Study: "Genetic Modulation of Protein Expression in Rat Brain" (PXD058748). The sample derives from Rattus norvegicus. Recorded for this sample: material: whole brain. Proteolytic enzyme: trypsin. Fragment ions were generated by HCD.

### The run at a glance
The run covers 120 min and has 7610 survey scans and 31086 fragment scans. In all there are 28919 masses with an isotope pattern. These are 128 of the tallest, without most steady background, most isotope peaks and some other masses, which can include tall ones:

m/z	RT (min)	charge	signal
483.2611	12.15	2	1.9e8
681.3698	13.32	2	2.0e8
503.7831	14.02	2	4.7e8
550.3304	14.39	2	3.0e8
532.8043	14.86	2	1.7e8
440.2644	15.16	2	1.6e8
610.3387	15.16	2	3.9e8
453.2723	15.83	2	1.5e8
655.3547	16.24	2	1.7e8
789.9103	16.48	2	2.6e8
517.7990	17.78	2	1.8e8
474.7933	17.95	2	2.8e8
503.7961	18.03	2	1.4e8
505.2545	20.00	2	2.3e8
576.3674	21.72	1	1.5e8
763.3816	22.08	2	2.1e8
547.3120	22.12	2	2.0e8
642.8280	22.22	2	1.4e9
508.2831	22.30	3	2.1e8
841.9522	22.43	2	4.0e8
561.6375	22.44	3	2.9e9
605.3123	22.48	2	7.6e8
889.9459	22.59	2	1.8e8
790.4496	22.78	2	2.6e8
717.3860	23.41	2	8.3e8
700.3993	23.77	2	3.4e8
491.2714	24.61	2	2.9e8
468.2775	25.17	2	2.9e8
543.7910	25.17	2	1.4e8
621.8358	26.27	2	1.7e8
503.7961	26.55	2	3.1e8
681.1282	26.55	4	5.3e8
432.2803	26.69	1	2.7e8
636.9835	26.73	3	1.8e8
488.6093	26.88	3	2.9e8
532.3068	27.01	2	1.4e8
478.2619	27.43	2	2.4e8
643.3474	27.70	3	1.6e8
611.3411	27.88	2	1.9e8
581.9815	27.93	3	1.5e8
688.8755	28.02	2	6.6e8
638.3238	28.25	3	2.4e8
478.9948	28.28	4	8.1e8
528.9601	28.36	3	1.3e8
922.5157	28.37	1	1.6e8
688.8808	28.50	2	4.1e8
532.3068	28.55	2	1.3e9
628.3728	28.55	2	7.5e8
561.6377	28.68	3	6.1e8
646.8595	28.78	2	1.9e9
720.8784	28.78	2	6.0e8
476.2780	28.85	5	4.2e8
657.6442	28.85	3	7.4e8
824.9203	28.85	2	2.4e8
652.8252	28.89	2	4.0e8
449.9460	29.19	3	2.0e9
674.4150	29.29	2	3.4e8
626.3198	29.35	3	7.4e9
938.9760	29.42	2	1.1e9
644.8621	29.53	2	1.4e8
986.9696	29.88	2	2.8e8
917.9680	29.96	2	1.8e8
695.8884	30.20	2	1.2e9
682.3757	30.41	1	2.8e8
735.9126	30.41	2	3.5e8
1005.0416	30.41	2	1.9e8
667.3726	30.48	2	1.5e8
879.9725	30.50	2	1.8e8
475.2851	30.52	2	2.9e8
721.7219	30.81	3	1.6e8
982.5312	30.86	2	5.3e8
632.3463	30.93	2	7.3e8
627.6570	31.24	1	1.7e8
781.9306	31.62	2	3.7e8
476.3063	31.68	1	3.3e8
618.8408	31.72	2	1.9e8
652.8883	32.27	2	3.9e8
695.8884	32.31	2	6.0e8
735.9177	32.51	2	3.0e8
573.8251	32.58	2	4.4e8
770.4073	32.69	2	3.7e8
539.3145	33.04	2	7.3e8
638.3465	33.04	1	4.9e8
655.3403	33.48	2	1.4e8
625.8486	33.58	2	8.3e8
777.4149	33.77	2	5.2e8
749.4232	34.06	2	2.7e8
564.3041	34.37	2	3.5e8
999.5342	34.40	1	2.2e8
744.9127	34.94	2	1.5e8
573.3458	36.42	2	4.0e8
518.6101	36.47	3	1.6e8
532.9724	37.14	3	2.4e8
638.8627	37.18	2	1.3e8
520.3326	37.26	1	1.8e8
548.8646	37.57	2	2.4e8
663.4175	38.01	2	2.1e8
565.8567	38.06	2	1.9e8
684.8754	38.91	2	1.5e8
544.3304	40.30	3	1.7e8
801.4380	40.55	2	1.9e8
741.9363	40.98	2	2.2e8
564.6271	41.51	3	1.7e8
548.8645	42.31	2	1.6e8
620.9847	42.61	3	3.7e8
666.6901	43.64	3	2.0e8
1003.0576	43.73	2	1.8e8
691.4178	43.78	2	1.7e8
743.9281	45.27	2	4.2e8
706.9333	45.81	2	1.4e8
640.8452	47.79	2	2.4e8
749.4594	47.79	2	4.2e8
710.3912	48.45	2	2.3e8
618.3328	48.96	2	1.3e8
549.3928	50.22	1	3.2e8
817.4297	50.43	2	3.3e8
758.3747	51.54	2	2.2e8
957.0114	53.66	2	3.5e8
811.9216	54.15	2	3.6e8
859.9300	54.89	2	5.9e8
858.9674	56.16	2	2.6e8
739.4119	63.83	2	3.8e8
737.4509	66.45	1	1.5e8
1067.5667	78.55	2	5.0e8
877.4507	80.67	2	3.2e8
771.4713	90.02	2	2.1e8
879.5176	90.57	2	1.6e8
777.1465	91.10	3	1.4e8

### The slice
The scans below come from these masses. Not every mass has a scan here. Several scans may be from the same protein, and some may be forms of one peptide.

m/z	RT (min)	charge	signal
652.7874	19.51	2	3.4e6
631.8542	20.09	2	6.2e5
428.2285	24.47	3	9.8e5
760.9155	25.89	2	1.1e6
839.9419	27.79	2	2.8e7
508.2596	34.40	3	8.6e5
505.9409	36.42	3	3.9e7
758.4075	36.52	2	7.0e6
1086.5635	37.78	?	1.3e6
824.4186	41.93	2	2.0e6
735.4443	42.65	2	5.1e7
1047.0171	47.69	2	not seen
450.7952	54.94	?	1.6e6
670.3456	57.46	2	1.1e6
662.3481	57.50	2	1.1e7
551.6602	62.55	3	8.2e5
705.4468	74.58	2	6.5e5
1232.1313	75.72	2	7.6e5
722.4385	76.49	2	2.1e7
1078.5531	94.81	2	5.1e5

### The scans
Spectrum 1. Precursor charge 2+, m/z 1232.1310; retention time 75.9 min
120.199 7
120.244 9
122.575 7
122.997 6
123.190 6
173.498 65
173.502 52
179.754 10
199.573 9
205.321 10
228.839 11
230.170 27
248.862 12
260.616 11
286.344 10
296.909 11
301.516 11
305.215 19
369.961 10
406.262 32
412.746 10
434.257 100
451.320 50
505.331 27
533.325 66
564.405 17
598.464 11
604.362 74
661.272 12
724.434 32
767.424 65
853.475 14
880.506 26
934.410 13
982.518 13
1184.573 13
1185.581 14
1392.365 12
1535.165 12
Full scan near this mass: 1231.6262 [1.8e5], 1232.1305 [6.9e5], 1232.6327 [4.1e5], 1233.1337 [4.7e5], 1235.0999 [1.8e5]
First choice: (tmtpro)-EVAYLGNEVSDEEC(cam)LK(tmtpro)
Reliability: 99%
Other contenders: none
Source protein: N-acylneuraminate cytidylyltransferase (Cmas, P69060)
Assignments: 305.215 is intact tag, 406.262 is a1, 434.257 is b1, 451.320 is y1, 505.331 is a2, 533.325 is b2, 564.405 is y2, 604.362 is b3, 724.434 is y3, 767.424 is b4, 853.475 is y4, 880.506 is b5, 982.518 is y5, 1184.573 is y7, 1185.581 is y7 13C

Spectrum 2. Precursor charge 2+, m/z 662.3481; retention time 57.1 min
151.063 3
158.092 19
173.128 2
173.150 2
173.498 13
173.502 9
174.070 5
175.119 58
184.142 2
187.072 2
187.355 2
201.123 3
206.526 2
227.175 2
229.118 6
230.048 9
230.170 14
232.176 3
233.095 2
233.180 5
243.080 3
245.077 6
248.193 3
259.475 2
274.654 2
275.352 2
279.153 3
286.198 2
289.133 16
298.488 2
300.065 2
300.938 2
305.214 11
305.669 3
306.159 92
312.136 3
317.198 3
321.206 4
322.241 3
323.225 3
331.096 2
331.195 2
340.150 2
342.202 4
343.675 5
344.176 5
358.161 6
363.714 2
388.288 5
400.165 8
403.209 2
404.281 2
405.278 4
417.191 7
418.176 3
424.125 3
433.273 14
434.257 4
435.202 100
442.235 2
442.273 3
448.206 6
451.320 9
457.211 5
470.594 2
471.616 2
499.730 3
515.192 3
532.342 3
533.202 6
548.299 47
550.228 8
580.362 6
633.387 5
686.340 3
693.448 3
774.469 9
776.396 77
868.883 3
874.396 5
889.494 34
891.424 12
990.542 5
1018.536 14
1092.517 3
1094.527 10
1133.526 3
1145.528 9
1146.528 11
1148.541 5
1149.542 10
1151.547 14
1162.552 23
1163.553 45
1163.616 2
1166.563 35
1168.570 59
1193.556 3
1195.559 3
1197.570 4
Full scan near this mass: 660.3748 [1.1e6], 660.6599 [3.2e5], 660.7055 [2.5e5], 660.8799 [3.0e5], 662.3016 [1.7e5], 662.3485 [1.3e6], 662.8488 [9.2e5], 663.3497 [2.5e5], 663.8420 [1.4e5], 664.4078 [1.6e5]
First choice: (tmtpro)-QDILDEMR
Reliability: 99%
Other contenders: none
Source protein: ENAH, actin regulator (Enah, A0A8I6GMP8)
Assignments: 158.092 is y1-NH3, 175.119 is y1, 201.123 is internal DI-CO, 227.175 is internal IL, 229.118 is internal DI, 245.077 is internal DE, 289.133 is y2-NH3, 305.214 is intact tag, 306.159 is y2, 340.150 is internal LDE-H2O, 342.202 is internal DIL, 358.161 is internal LDE, 405.278 is a1, 417.191 is y3-H2O, 418.176 is y3-NH3, 433.273 is b1, 435.202 is y3, 533.202 is y4-NH3, 548.299 is b2, 550.228 is y4, 633.387 is a3, 774.469 is b4, 776.396 is y6, 874.396 is y7-NH3, 889.494 is b5, 891.424 is y7, 990.542 is a6, 1018.536 is b6

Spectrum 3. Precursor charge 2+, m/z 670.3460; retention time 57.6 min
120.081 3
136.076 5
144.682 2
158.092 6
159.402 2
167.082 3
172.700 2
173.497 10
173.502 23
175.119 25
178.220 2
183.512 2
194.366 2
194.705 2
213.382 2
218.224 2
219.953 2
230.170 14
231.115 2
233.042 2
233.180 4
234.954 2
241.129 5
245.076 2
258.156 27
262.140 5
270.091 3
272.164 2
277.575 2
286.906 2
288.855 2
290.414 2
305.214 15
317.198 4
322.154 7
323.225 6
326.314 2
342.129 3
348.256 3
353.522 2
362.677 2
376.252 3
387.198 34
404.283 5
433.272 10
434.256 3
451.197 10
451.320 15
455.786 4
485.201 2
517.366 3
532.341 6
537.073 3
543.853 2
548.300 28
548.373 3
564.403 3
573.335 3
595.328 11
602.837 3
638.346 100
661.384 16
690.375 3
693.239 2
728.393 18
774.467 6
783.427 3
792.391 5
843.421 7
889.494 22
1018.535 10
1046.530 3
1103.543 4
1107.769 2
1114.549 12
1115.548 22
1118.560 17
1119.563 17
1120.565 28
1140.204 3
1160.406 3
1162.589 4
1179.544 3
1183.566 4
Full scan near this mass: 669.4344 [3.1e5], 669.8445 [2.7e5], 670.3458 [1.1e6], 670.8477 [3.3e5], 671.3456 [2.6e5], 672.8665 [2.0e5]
Against scan 2, the neutral mass is about 16.00 Da heavier. Shared peaks include scan 2's b1, b2, b4, b5, b6 and y1. Shifted by that mass: that scan's y2 to 322.154, y3 to 451.197, y6 to 792.391.
First choice: (tmtpro)-QDILDEM(ox)R
Reliability: 99%
Other contenders: none
Source protein: ENAH, actin regulator (Enah, A0A8I6GMP8)
Assignments: 158.092 is y1-NH3, 175.119 is y1, 258.156 is y2-CH4SO, 305.214 is intact tag, 322.154 is y2, 387.198 is y3-CH4SO, 433.272 is b1, 451.197 is y3, 548.300 is b2, 638.346 is p-CH4SO²⁺, 661.384 is b3, 728.393 is y6-CH4SO, 774.467 is b4, 792.391 is y6, 843.421 is y7-CH4SO, 889.494 is b5, 1018.535 is b6

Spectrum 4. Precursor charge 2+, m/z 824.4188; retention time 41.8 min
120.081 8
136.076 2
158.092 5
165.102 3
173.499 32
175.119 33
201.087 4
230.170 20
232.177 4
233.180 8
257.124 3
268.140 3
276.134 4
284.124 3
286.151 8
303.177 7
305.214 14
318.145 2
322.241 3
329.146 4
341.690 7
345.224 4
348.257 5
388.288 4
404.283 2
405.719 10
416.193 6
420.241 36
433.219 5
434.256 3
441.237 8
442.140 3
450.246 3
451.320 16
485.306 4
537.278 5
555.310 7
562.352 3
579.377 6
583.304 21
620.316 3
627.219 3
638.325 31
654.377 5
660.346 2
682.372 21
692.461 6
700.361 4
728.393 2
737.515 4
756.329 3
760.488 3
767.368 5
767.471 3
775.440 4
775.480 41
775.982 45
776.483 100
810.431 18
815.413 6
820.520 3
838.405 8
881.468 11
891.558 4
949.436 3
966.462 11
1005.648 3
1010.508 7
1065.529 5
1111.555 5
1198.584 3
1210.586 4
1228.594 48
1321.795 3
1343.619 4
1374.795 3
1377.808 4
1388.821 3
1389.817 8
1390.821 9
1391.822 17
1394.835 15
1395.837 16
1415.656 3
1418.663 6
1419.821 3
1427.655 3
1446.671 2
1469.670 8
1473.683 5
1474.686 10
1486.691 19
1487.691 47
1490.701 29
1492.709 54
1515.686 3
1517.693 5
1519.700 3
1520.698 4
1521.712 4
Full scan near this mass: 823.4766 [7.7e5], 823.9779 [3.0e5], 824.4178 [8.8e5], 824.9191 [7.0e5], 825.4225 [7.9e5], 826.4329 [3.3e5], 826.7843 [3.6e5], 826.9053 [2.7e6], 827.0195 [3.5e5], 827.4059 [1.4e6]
First choice: (tmtpro)-DYVQAETSFQR
Reliability: 99%
Other contenders: none
Source protein: SKI3 subunit of superkiller complex (Skic3, D3ZL50)
Assignments: 120.081 is Imm-F, 136.076 is Imm-Y, 158.092 is y1-NH3, 175.119 is y1, 286.151 is y2-NH3, 303.177 is y2, 305.214 is intact tag, 329.146 is internal QAE, 420.241 is b1, 433.219 is y3-NH3, 450.246 is y3, 537.278 is y4, 555.310 is a2, 583.304 is b2, 620.316 is y5-H2O, 638.325 is y5, 654.377 is a3, 682.372 is b3, 767.368 is y6, 810.431 is b4, 815.413 is p-H2O²⁺, 838.405 is y7, 881.468 is b5, 949.436 is y8-NH3, 966.462 is y8, 1010.508 is b6, 1065.529 is y9, 1111.555 is b7, 1198.584 is b8, 1210.586 is y10-H2O, 1228.594 is y10

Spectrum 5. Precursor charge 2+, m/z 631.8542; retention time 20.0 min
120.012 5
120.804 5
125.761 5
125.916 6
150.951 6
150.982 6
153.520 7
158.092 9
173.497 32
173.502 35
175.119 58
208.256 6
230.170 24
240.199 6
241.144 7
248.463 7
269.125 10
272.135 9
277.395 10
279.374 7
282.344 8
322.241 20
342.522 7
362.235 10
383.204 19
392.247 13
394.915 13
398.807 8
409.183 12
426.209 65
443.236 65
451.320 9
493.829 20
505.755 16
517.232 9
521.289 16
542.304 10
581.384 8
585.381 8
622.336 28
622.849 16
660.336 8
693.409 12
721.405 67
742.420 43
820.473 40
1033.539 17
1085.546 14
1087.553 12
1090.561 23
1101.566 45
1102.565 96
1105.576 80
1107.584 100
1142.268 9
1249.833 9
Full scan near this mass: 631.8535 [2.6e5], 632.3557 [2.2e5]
First choice: (tmtpro)-SETVVPGNR
Reliability: 99%
Other contenders: none
Source protein: PHD finger protein 1 (Phf1, A0ABK0KW73)
Assignments: 158.092 is y1-NH3, 175.119 is y1, 269.125 is internal PGN, 272.135 is y2-NH3, 392.247 is b1, 426.209 is y4-NH3, 443.236 is y4, 521.289 is b2, 542.304 is y5, 622.336 is b3, 622.849 is p-H2O²⁺, 693.409 is a4, 721.405 is b4, 742.420 is y7, 820.473 is b5

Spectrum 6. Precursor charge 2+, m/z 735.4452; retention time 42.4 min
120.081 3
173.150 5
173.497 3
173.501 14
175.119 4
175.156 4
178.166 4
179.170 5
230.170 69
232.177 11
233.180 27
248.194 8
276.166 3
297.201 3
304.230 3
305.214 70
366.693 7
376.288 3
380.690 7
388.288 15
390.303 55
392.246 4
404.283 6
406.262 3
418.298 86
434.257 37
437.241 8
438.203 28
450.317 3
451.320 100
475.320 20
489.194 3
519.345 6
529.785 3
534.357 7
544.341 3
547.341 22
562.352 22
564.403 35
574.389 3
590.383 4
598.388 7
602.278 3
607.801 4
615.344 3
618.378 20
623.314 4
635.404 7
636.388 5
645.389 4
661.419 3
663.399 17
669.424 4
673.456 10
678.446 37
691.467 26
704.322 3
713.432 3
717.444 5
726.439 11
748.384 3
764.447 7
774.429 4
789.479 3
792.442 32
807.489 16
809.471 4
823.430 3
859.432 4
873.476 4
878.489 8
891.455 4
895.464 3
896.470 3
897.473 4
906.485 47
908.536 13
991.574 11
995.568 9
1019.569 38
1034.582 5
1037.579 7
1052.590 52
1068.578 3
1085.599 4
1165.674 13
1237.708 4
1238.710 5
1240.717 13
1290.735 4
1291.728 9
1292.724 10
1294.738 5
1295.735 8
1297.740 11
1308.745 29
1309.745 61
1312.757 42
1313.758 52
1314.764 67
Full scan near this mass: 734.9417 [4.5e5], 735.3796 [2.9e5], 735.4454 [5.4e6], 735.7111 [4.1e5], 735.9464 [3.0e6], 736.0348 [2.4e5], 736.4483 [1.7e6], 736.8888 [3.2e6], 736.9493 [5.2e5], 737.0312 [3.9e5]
First choice: (tmtpro)-IGSTENLK(tmtpro)
Reliability: 99%
Other contenders: none
Source protein: Microtubule-associated protein tau (Mapt, P19332)
Assignments: 305.214 is intact tag, 390.303 is a1, 418.298 is b1, 451.320 is y1, 475.320 is b2, 534.357 is a3, 544.341 is b3-H2O, 562.352 is b3, 564.403 is y2, 635.404 is a4, 645.389 is b4-H2O, 661.419 is y3-NH3, 663.399 is b4, 678.446 is y3, 726.439 is p-H2O²⁺, 764.447 is a5, 774.429 is b5-H2O, 789.479 is y4-H2O, 792.442 is b5, 807.489 is y4, 878.489 is a6, 906.485 is b6, 908.536 is y5, 991.574 is a7, 995.568 is y6, 1019.569 is b7, 1034.582 is y7-H2O, 1052.590 is y7

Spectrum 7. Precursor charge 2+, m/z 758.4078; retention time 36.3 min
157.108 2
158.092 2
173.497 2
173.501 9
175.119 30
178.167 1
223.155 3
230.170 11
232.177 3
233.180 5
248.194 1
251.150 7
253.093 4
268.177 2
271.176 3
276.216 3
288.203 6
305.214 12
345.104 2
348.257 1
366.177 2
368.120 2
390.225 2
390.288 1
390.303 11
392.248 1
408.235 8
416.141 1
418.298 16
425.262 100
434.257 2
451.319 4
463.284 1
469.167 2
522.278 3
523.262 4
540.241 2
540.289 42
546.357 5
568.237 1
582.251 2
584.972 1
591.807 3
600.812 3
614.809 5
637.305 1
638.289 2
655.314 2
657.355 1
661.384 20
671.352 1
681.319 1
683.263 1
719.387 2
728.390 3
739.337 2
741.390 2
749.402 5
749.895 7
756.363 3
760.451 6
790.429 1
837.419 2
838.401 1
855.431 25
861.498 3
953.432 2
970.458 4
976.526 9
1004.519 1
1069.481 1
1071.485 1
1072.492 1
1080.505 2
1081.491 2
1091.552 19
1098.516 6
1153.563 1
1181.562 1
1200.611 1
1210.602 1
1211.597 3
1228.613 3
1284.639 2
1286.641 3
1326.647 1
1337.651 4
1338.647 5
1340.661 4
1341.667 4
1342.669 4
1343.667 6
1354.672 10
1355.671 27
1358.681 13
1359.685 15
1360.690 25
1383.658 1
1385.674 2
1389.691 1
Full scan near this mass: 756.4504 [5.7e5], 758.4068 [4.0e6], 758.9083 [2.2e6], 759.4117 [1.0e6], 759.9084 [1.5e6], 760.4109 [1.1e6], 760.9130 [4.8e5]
First choice: (tmtpro)-LQDVTDDHIR
Reliability: 99%
Other contenders: none
Source protein: Flavin reductase (NADPH) (Blvrb, A0A8I5ZUN1)
Assignments: 157.108 is y1-H2O, 158.092 is y1-NH3, 175.119 is y1, 223.155 is internal HI-CO, 251.150 is internal HI, 253.093 is internal DH, 271.176 is y2-NH3, 288.203 is y2, 305.214 is intact tag, 366.177 is internal DHI, 368.120 is internal DDH, 390.303 is a1, 408.235 is y3-NH3, 418.298 is b1, 425.262 is y3, 469.167 is internal TDDH, 522.278 is y4-H2O, 523.262 is y4-NH3, 540.289 is y4, 546.357 is b2, 614.809 is b8²⁺, 637.305 is y5-H2O, 638.289 is y5-NH3, 655.314 is y5, 661.384 is b3, 671.352 is b9²⁺, 739.337 is y6-NH3, 749.402 is p-H2O²⁺, 749.895 is p-NH3²⁺, 756.363 is y6, 760.451 is b4, 837.419 is y7-H2O, 838.401 is y7-NH3, 855.431 is y7, 861.498 is b5, 953.432 is y8-NH3, 970.458 is y8, 976.526 is b6, 1080.505 is y9-H2O, 1081.491 is y9-NH3, 1091.552 is b7, 1098.516 is y9, 1200.611 is a8, 1210.602 is b8-H2O, 1228.613 is b8

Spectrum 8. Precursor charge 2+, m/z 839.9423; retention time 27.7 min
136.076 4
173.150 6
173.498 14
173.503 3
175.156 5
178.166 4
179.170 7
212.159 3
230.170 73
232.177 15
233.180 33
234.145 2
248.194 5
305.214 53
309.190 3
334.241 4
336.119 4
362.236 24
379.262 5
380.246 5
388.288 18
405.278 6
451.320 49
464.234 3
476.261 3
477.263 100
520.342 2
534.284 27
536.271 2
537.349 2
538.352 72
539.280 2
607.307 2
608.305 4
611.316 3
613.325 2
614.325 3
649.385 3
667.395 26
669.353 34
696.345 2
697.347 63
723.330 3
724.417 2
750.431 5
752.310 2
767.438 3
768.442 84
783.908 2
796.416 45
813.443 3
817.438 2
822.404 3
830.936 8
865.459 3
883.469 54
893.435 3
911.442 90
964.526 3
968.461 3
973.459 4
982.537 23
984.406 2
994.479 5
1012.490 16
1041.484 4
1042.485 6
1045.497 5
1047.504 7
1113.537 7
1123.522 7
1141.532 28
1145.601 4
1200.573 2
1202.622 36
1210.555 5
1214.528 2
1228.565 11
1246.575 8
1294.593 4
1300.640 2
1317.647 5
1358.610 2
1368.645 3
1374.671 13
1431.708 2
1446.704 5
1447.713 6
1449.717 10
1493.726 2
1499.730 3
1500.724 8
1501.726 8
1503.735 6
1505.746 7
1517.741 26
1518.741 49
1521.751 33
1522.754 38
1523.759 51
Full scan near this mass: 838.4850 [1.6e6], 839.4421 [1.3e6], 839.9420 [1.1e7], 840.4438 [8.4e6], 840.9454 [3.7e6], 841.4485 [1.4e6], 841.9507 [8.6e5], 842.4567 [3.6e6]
First choice: (tmtpro)-GDGYVDTESK(tmtpro)
Reliability: 99%
Other contenders: none
Source protein: Selenoprotein W (Selenow, P63301)
Assignments: 136.076 is Imm-Y, 305.214 is intact tag, 334.241 is a1, 336.119 is internal DGY, 362.236 is b1, 451.320 is y1, 477.263 is b2, 520.342 is y2-H2O, 534.284 is b3, 538.352 is y2, 649.385 is y3-H2O, 667.395 is y3, 669.353 is a4, 697.347 is b4, 750.431 is y4-H2O, 768.442 is y4, 796.416 is b5, 830.936 is p-H2O²⁺, 865.459 is y5-H2O, 883.469 is y5, 893.435 is b6-H2O, 911.442 is b6, 964.526 is y6-H2O, 982.537 is y6, 994.479 is b7-H2O, 1012.490 is b7, 1113.537 is a8, 1123.522 is b8-H2O, 1141.532 is b8, 1145.601 is y7, 1200.573 is a9, 1202.622 is y8, 1210.555 is b9-H2O, 1228.565 is b9, 1317.647 is y9

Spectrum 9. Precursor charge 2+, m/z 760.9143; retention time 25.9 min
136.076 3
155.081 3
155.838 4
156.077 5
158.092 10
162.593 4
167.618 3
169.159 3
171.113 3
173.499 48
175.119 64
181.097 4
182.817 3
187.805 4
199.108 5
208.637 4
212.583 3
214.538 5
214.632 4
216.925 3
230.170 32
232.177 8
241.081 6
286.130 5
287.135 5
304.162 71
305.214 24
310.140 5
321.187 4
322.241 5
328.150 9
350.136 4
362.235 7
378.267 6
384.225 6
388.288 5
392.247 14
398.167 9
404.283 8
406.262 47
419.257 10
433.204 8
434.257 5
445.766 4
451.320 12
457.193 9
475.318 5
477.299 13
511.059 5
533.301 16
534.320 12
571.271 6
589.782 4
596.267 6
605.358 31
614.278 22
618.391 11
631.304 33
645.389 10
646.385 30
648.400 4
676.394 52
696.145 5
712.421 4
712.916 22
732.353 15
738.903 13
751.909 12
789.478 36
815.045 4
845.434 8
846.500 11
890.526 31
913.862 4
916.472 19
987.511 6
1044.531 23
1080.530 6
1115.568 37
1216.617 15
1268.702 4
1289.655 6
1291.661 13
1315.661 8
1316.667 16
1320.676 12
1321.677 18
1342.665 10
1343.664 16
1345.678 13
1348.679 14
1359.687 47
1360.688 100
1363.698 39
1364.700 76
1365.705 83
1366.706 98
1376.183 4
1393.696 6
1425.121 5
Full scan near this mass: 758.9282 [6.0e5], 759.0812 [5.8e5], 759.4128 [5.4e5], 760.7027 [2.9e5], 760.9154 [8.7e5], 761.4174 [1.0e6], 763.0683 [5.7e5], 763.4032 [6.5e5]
First choice: (tmtpro)-TAGAALTPTEER
Reliability: 99%
Other contenders: none
Source protein: Unconventional myosin-IXb (Myo9b, Q63358)
Assignments: 158.092 is y1-NH3, 175.119 is y1, 287.135 is y2-NH3, 304.162 is y2, 305.214 is intact tag, 310.140 is internal PTE-H2O, 328.150 is internal PTE, 378.267 is a1, 406.262 is b1, 433.204 is y3, 457.193 is internal PTEE, 477.299 is b2, 534.320 is b3, 605.358 is b4, 614.278 is y5-NH3, 631.304 is y5, 648.400 is a5, 676.394 is b5, 732.353 is y6, 751.909 is p-H2O²⁺, 789.478 is b6, 845.434 is y7, 890.526 is b7, 916.472 is y8, 987.511 is y9, 1044.531 is y10, 1115.568 is y11

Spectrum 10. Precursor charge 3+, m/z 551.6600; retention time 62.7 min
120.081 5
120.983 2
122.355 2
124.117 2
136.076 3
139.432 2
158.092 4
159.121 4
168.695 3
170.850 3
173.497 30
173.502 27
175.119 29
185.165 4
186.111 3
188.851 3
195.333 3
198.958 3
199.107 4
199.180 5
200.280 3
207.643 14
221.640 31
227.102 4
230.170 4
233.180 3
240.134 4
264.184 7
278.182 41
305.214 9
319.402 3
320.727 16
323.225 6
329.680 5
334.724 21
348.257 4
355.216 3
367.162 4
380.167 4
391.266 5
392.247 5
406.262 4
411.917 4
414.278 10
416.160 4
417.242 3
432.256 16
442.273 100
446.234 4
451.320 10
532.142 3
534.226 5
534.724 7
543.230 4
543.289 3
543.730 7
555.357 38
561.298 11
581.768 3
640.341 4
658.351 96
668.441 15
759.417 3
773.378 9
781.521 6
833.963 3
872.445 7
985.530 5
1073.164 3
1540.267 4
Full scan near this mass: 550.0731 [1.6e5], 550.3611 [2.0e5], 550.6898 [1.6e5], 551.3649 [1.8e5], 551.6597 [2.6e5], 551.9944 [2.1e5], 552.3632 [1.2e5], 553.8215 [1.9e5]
First choice: (tmtpro)-HLLLVDPEGTVR
Reliability: 99%
Other contenders: none
Source protein: SHC-transforming protein 3 (Shc3, O70143)
Assignments: 158.092 is y1-NH3, 175.119 is y1, 199.107 is internal PE-CO, 221.640 is b1²⁺, 227.102 is internal PE, 278.182 is b2²⁺, 305.214 is intact tag, 329.680 is y6²⁺, 334.724 is b3²⁺, 391.266 is b4²⁺, 414.278 is a1, 432.256 is y4, 442.273 is b1, 543.289 is y5-H2O, 555.357 is b2, 561.298 is y5, 640.341 is y6-H2O, 658.351 is y6, 668.441 is b3, 773.378 is y7, 781.521 is b4, 872.445 is y8, 985.530 is y9

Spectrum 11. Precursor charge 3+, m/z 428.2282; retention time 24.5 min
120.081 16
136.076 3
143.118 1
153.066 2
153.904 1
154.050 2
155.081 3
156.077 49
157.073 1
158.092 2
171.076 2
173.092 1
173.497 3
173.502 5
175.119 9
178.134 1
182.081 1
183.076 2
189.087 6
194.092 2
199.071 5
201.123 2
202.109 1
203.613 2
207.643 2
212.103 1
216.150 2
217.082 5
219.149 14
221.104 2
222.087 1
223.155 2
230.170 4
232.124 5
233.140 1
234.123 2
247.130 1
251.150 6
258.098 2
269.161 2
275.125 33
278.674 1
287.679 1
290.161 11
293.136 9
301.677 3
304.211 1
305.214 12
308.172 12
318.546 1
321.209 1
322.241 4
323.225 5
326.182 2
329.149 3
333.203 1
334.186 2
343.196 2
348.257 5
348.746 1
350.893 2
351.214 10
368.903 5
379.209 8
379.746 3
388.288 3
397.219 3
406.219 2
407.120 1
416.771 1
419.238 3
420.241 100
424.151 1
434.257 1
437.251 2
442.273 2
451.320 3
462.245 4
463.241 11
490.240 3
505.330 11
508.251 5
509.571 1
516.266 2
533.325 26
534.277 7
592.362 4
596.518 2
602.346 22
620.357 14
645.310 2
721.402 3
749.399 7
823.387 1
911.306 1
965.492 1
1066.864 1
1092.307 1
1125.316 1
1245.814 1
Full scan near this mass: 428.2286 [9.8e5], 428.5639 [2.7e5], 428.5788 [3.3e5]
First choice: (tmtpro)-DLSEAGLHH
Reliability: 99%
Other contenders: none
Source protein: IQ motif and Sec7 domain ArfGEF 1 (Iqsec1, A0A8L2R061)
Assignments: 156.077 is y1, 189.087 is internal SE-CO, 199.071 is internal SE-H2O, 201.123 is internal LS, 203.613 is y3²⁺, 217.082 is internal SE, 223.155 is internal LH-CO, 232.124 is y4²⁺, 251.150 is internal LH, 275.125 is y2-H2O, 293.136 is y2, 305.214 is intact tag, 308.172 is internal GLH, 379.209 is internal AGLH, 406.219 is y3, 420.241 is b1, 463.241 is y4, 505.330 is a2, 533.325 is b2, 534.277 is y5, 592.362 is a3, 602.346 is b3-H2O, 620.357 is b3, 645.310 is y6-H2O, 721.402 is a4, 749.399 is b4

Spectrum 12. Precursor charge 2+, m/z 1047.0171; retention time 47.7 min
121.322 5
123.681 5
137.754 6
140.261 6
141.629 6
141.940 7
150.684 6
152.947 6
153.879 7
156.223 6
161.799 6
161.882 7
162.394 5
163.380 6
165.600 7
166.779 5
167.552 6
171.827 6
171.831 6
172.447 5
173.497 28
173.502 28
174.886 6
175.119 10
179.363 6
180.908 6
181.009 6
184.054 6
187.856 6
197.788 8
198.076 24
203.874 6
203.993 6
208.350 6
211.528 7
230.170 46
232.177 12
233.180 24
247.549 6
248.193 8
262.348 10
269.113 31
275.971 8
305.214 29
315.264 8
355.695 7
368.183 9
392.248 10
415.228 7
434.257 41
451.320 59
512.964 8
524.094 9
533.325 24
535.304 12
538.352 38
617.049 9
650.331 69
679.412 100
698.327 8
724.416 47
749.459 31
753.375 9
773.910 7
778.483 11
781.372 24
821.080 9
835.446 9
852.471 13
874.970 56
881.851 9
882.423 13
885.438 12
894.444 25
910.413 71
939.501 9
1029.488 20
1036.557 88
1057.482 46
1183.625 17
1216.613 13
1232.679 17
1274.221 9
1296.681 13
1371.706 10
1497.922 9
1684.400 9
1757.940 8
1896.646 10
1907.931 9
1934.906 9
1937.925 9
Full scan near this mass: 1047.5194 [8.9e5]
First choice: (tmtpro)-ETDMEFPSQGESK(tmtpro)
Reliability: 99%
Other contenders: none
Source protein: E3 SUMO-protein ligase RanBP2 (Ranbp2, A0A8I5YC36)
Assignments: 305.214 is intact tag, 434.257 is b1, 451.320 is y1, 535.304 is b2, 538.352 is y2, 650.331 is b3, 724.416 is y4, 753.375 is a4, 781.372 is b4, 835.446 is y5-NH3, 852.471 is y5, 882.423 is a5, 910.413 is b5, 939.501 is y6, 1029.488 is a6, 1036.557 is y7, 1057.482 is b6, 1183.625 is y8

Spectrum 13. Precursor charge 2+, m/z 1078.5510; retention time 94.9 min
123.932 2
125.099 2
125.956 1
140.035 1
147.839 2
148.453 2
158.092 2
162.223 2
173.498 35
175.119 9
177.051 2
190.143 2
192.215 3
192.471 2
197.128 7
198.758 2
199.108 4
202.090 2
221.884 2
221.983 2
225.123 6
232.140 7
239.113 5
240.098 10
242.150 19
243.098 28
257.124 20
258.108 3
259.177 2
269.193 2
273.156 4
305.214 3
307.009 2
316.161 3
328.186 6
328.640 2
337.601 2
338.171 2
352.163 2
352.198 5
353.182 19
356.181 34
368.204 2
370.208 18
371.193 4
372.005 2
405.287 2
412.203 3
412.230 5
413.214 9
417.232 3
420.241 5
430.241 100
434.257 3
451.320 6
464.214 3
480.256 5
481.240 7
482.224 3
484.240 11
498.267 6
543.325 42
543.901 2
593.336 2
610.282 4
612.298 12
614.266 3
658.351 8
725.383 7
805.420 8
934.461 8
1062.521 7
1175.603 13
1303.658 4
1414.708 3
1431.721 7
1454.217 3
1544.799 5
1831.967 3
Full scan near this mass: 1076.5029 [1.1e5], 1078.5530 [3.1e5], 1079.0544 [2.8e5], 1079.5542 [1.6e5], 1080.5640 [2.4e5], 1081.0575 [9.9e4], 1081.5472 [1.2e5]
First choice: (ac)-AELQQLQQLQEFDIPTGR
Reliability: 99%
Other contenders: none
Source protein: ABI gene family member 3 (Abi3, F7FKP3)
Assignments: 158.092 is y1-NH3, 175.119 is y1, 199.108 is internal PT, 232.140 is y2, 240.098 is internal QE-H2O, 242.150 is internal LQ, 243.098 is b2, 257.124 is internal QQ, 258.108 is internal QE, 316.161 is y3-NH3, 328.186 is a3, 338.171 is b3-H2O, 353.182 is internal ELQ-H2O, 356.181 is b3, 370.208 is internal LQQ, 371.193 is internal ELQ, 412.230 is y4-H2O, 413.214 is y4-NH3, 430.241 is y4, 484.240 is b4, 498.267 is internal QQLQ, 543.325 is y5, 612.298 is b5, 658.351 is y6, 725.383 is b6, 805.420 is y7, 934.461 is y8, 1062.521 is y9, 1175.603 is y10, 1303.658 is y11, 1414.708 is y12-NH3, 1431.721 is y12, 1544.799 is y13

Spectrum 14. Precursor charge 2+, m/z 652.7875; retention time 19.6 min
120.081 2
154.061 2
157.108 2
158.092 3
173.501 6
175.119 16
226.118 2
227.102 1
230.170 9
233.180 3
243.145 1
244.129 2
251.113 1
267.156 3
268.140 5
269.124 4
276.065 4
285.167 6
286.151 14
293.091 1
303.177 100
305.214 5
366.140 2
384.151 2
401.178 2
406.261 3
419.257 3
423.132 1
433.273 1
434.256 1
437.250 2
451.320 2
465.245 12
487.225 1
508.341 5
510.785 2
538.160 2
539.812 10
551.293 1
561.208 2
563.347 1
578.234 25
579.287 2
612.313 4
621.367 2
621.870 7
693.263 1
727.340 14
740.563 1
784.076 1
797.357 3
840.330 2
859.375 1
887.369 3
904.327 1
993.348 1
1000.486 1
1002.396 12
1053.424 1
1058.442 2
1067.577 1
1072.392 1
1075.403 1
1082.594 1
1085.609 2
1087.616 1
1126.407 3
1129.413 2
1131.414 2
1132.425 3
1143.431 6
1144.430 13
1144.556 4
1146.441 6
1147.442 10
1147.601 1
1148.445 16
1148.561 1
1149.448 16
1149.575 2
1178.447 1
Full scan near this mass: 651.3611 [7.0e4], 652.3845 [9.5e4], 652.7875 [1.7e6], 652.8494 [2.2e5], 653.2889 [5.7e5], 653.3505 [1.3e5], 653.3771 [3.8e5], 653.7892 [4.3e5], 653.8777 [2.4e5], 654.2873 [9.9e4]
First choice: (tmtpro)-C(cam)FDC(cam)DQR
Reliability: 99%
Other contenders: none
Source protein: Arf-GAP domain and FG repeat-containing protein 1 (Agfg1, Q4KLH5)
Assignments: 120.081 is Imm-F, 157.108 is y1-H2O, 158.092 is y1-NH3, 175.119 is y1, 276.065 is internal DC(cam), 285.167 is y2-H2O, 286.151 is y2-NH3, 303.177 is y2, 305.214 is intact tag, 401.178 is y3-NH3, 423.132 is internal FDC(cam), 437.250 is a1, 465.245 is b1, 538.160 is internal FDC(cam)D, 561.208 is y4-NH3, 578.234 is y4, 612.313 is b2, 693.263 is y5, 727.340 is b3, 840.330 is y6, 859.375 is a4, 887.369 is b4, 1002.396 is b5

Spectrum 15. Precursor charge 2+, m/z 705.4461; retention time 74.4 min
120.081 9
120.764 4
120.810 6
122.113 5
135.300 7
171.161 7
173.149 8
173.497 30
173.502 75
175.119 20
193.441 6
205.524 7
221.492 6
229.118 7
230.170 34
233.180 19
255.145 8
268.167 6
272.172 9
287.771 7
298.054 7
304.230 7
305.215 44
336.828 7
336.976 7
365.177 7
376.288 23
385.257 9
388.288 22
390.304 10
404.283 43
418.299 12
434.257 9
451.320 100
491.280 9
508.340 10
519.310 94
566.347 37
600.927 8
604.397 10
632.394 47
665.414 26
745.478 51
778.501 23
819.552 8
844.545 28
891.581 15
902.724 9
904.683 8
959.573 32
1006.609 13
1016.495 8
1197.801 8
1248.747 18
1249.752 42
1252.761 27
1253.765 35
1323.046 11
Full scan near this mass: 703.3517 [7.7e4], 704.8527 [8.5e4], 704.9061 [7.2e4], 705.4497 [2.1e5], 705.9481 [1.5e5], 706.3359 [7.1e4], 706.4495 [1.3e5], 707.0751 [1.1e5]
First choice: (tmtpro)-VDILVDK(tmtpro)
Reliability: 99%
Other contenders: none
Source protein: Isoform L of Band 4.1-like protein 1 (Epb41l1, Q9WTP0-2) (or a close relative)
Assignments: 229.118 is internal DI, 305.215 is intact tag, 376.288 is a1, 404.283 is b1, 451.320 is y1, 519.310 is b2, 566.347 is y2, 604.397 is a3, 632.394 is b3, 665.414 is y3, 745.478 is b4, 778.501 is y4, 844.545 is b5, 891.581 is y5, 959.573 is b6, 1006.609 is y6

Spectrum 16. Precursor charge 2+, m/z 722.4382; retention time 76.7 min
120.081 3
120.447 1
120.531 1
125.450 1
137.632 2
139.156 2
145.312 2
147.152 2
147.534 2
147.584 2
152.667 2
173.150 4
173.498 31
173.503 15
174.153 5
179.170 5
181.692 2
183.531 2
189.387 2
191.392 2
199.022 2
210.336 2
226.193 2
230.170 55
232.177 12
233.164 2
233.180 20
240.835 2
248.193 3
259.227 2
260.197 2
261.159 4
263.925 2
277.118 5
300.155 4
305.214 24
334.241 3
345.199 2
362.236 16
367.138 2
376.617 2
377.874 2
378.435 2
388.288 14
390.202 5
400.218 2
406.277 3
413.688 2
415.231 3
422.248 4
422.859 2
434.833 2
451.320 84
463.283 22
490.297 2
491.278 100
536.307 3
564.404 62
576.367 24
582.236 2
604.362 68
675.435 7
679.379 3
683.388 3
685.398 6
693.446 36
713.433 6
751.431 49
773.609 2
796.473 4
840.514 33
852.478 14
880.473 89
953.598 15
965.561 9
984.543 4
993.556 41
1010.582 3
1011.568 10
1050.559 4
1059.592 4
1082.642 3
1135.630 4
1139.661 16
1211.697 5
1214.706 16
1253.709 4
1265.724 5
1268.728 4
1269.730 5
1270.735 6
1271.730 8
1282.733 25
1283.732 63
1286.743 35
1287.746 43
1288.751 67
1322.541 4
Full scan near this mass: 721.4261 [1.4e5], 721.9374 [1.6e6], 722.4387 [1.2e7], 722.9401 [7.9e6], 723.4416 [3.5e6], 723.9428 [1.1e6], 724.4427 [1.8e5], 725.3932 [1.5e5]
First choice: (tmtpro)-GEIFELK(tmtpro)
Reliability: 99%
Other contenders: none
Source protein: AP-2 complex subunit beta (Ap2b1, P62944) (or a close relative)
Assignments: 120.081 is Imm-F, 233.164 is internal IF-CO, 261.159 is internal IF, 277.118 is internal FE, 305.214 is intact tag, 334.241 is a1, 362.236 is b1, 390.202 is internal EIF, 451.320 is y1, 463.283 is a2, 491.278 is b2, 564.404 is y2, 576.367 is a3, 604.362 is b3, 675.435 is y3-H2O, 693.446 is y3, 713.433 is p-H2O²⁺, 751.431 is b4, 840.514 is y4, 852.478 is a5, 880.473 is b5, 953.598 is y5, 965.561 is a6, 993.556 is b6, 1082.642 is y6

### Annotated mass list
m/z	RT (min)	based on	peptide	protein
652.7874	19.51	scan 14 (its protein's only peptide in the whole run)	(tmtpro)-C(cam)FDC(cam)DQR	Agfg1 (rests on one peptide)
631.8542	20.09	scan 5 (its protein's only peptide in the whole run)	(tmtpro)-SETVVPGNR	Phf1 (rests on one peptide)
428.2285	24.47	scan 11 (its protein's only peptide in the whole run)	(tmtpro)-DLSEAGLHH	Iqsec1 (rests on one peptide)
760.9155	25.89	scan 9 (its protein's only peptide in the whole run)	(tmtpro)-TAGAALTPTEER	Myo9b (rests on one peptide)
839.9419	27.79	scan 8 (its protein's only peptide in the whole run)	(tmtpro)-GDGYVDTESK(tmtpro)	Selenow (rests on one peptide)
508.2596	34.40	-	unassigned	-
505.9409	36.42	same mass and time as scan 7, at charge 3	(tmtpro)-LQDVTDDHIR	Blvrb
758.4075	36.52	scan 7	(tmtpro)-LQDVTDDHIR	Blvrb
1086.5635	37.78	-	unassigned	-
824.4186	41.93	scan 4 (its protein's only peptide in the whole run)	(tmtpro)-DYVQAETSFQR	Skic3 (rests on one peptide)
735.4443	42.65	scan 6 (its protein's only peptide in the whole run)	(tmtpro)-IGSTENLK(tmtpro)	Mapt (rests on one peptide)
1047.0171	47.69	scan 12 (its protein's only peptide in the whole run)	(tmtpro)-ETDMEFPSQGESK(tmtpro)	Ranbp2 (rests on one peptide)
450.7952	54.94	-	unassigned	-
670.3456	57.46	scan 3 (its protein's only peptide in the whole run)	(tmtpro)-QDILDEM(ox)R	Enah (rests on one peptide)
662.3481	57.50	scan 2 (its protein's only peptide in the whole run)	(tmtpro)-QDILDEMR	Enah (rests on one peptide)
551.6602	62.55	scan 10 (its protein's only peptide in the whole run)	(tmtpro)-HLLLVDPEGTVR	Shc3 (rests on one peptide)
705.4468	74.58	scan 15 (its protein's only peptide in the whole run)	(tmtpro)-VDILVDK(tmtpro)	Epb41l1 (or a close relative) (rests on one peptide)
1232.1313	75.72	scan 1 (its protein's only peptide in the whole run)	(tmtpro)-EVAYLGNEVSDEEC(cam)LK(tmtpro)	Cmas (rests on one peptide)
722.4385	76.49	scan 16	(tmtpro)-GEIFELK(tmtpro)	Ap2b1 (or a close relative)
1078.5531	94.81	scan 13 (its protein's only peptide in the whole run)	(ac)-AELQQLQQLQEFDIPTGR	Abi3 (rests on one peptide)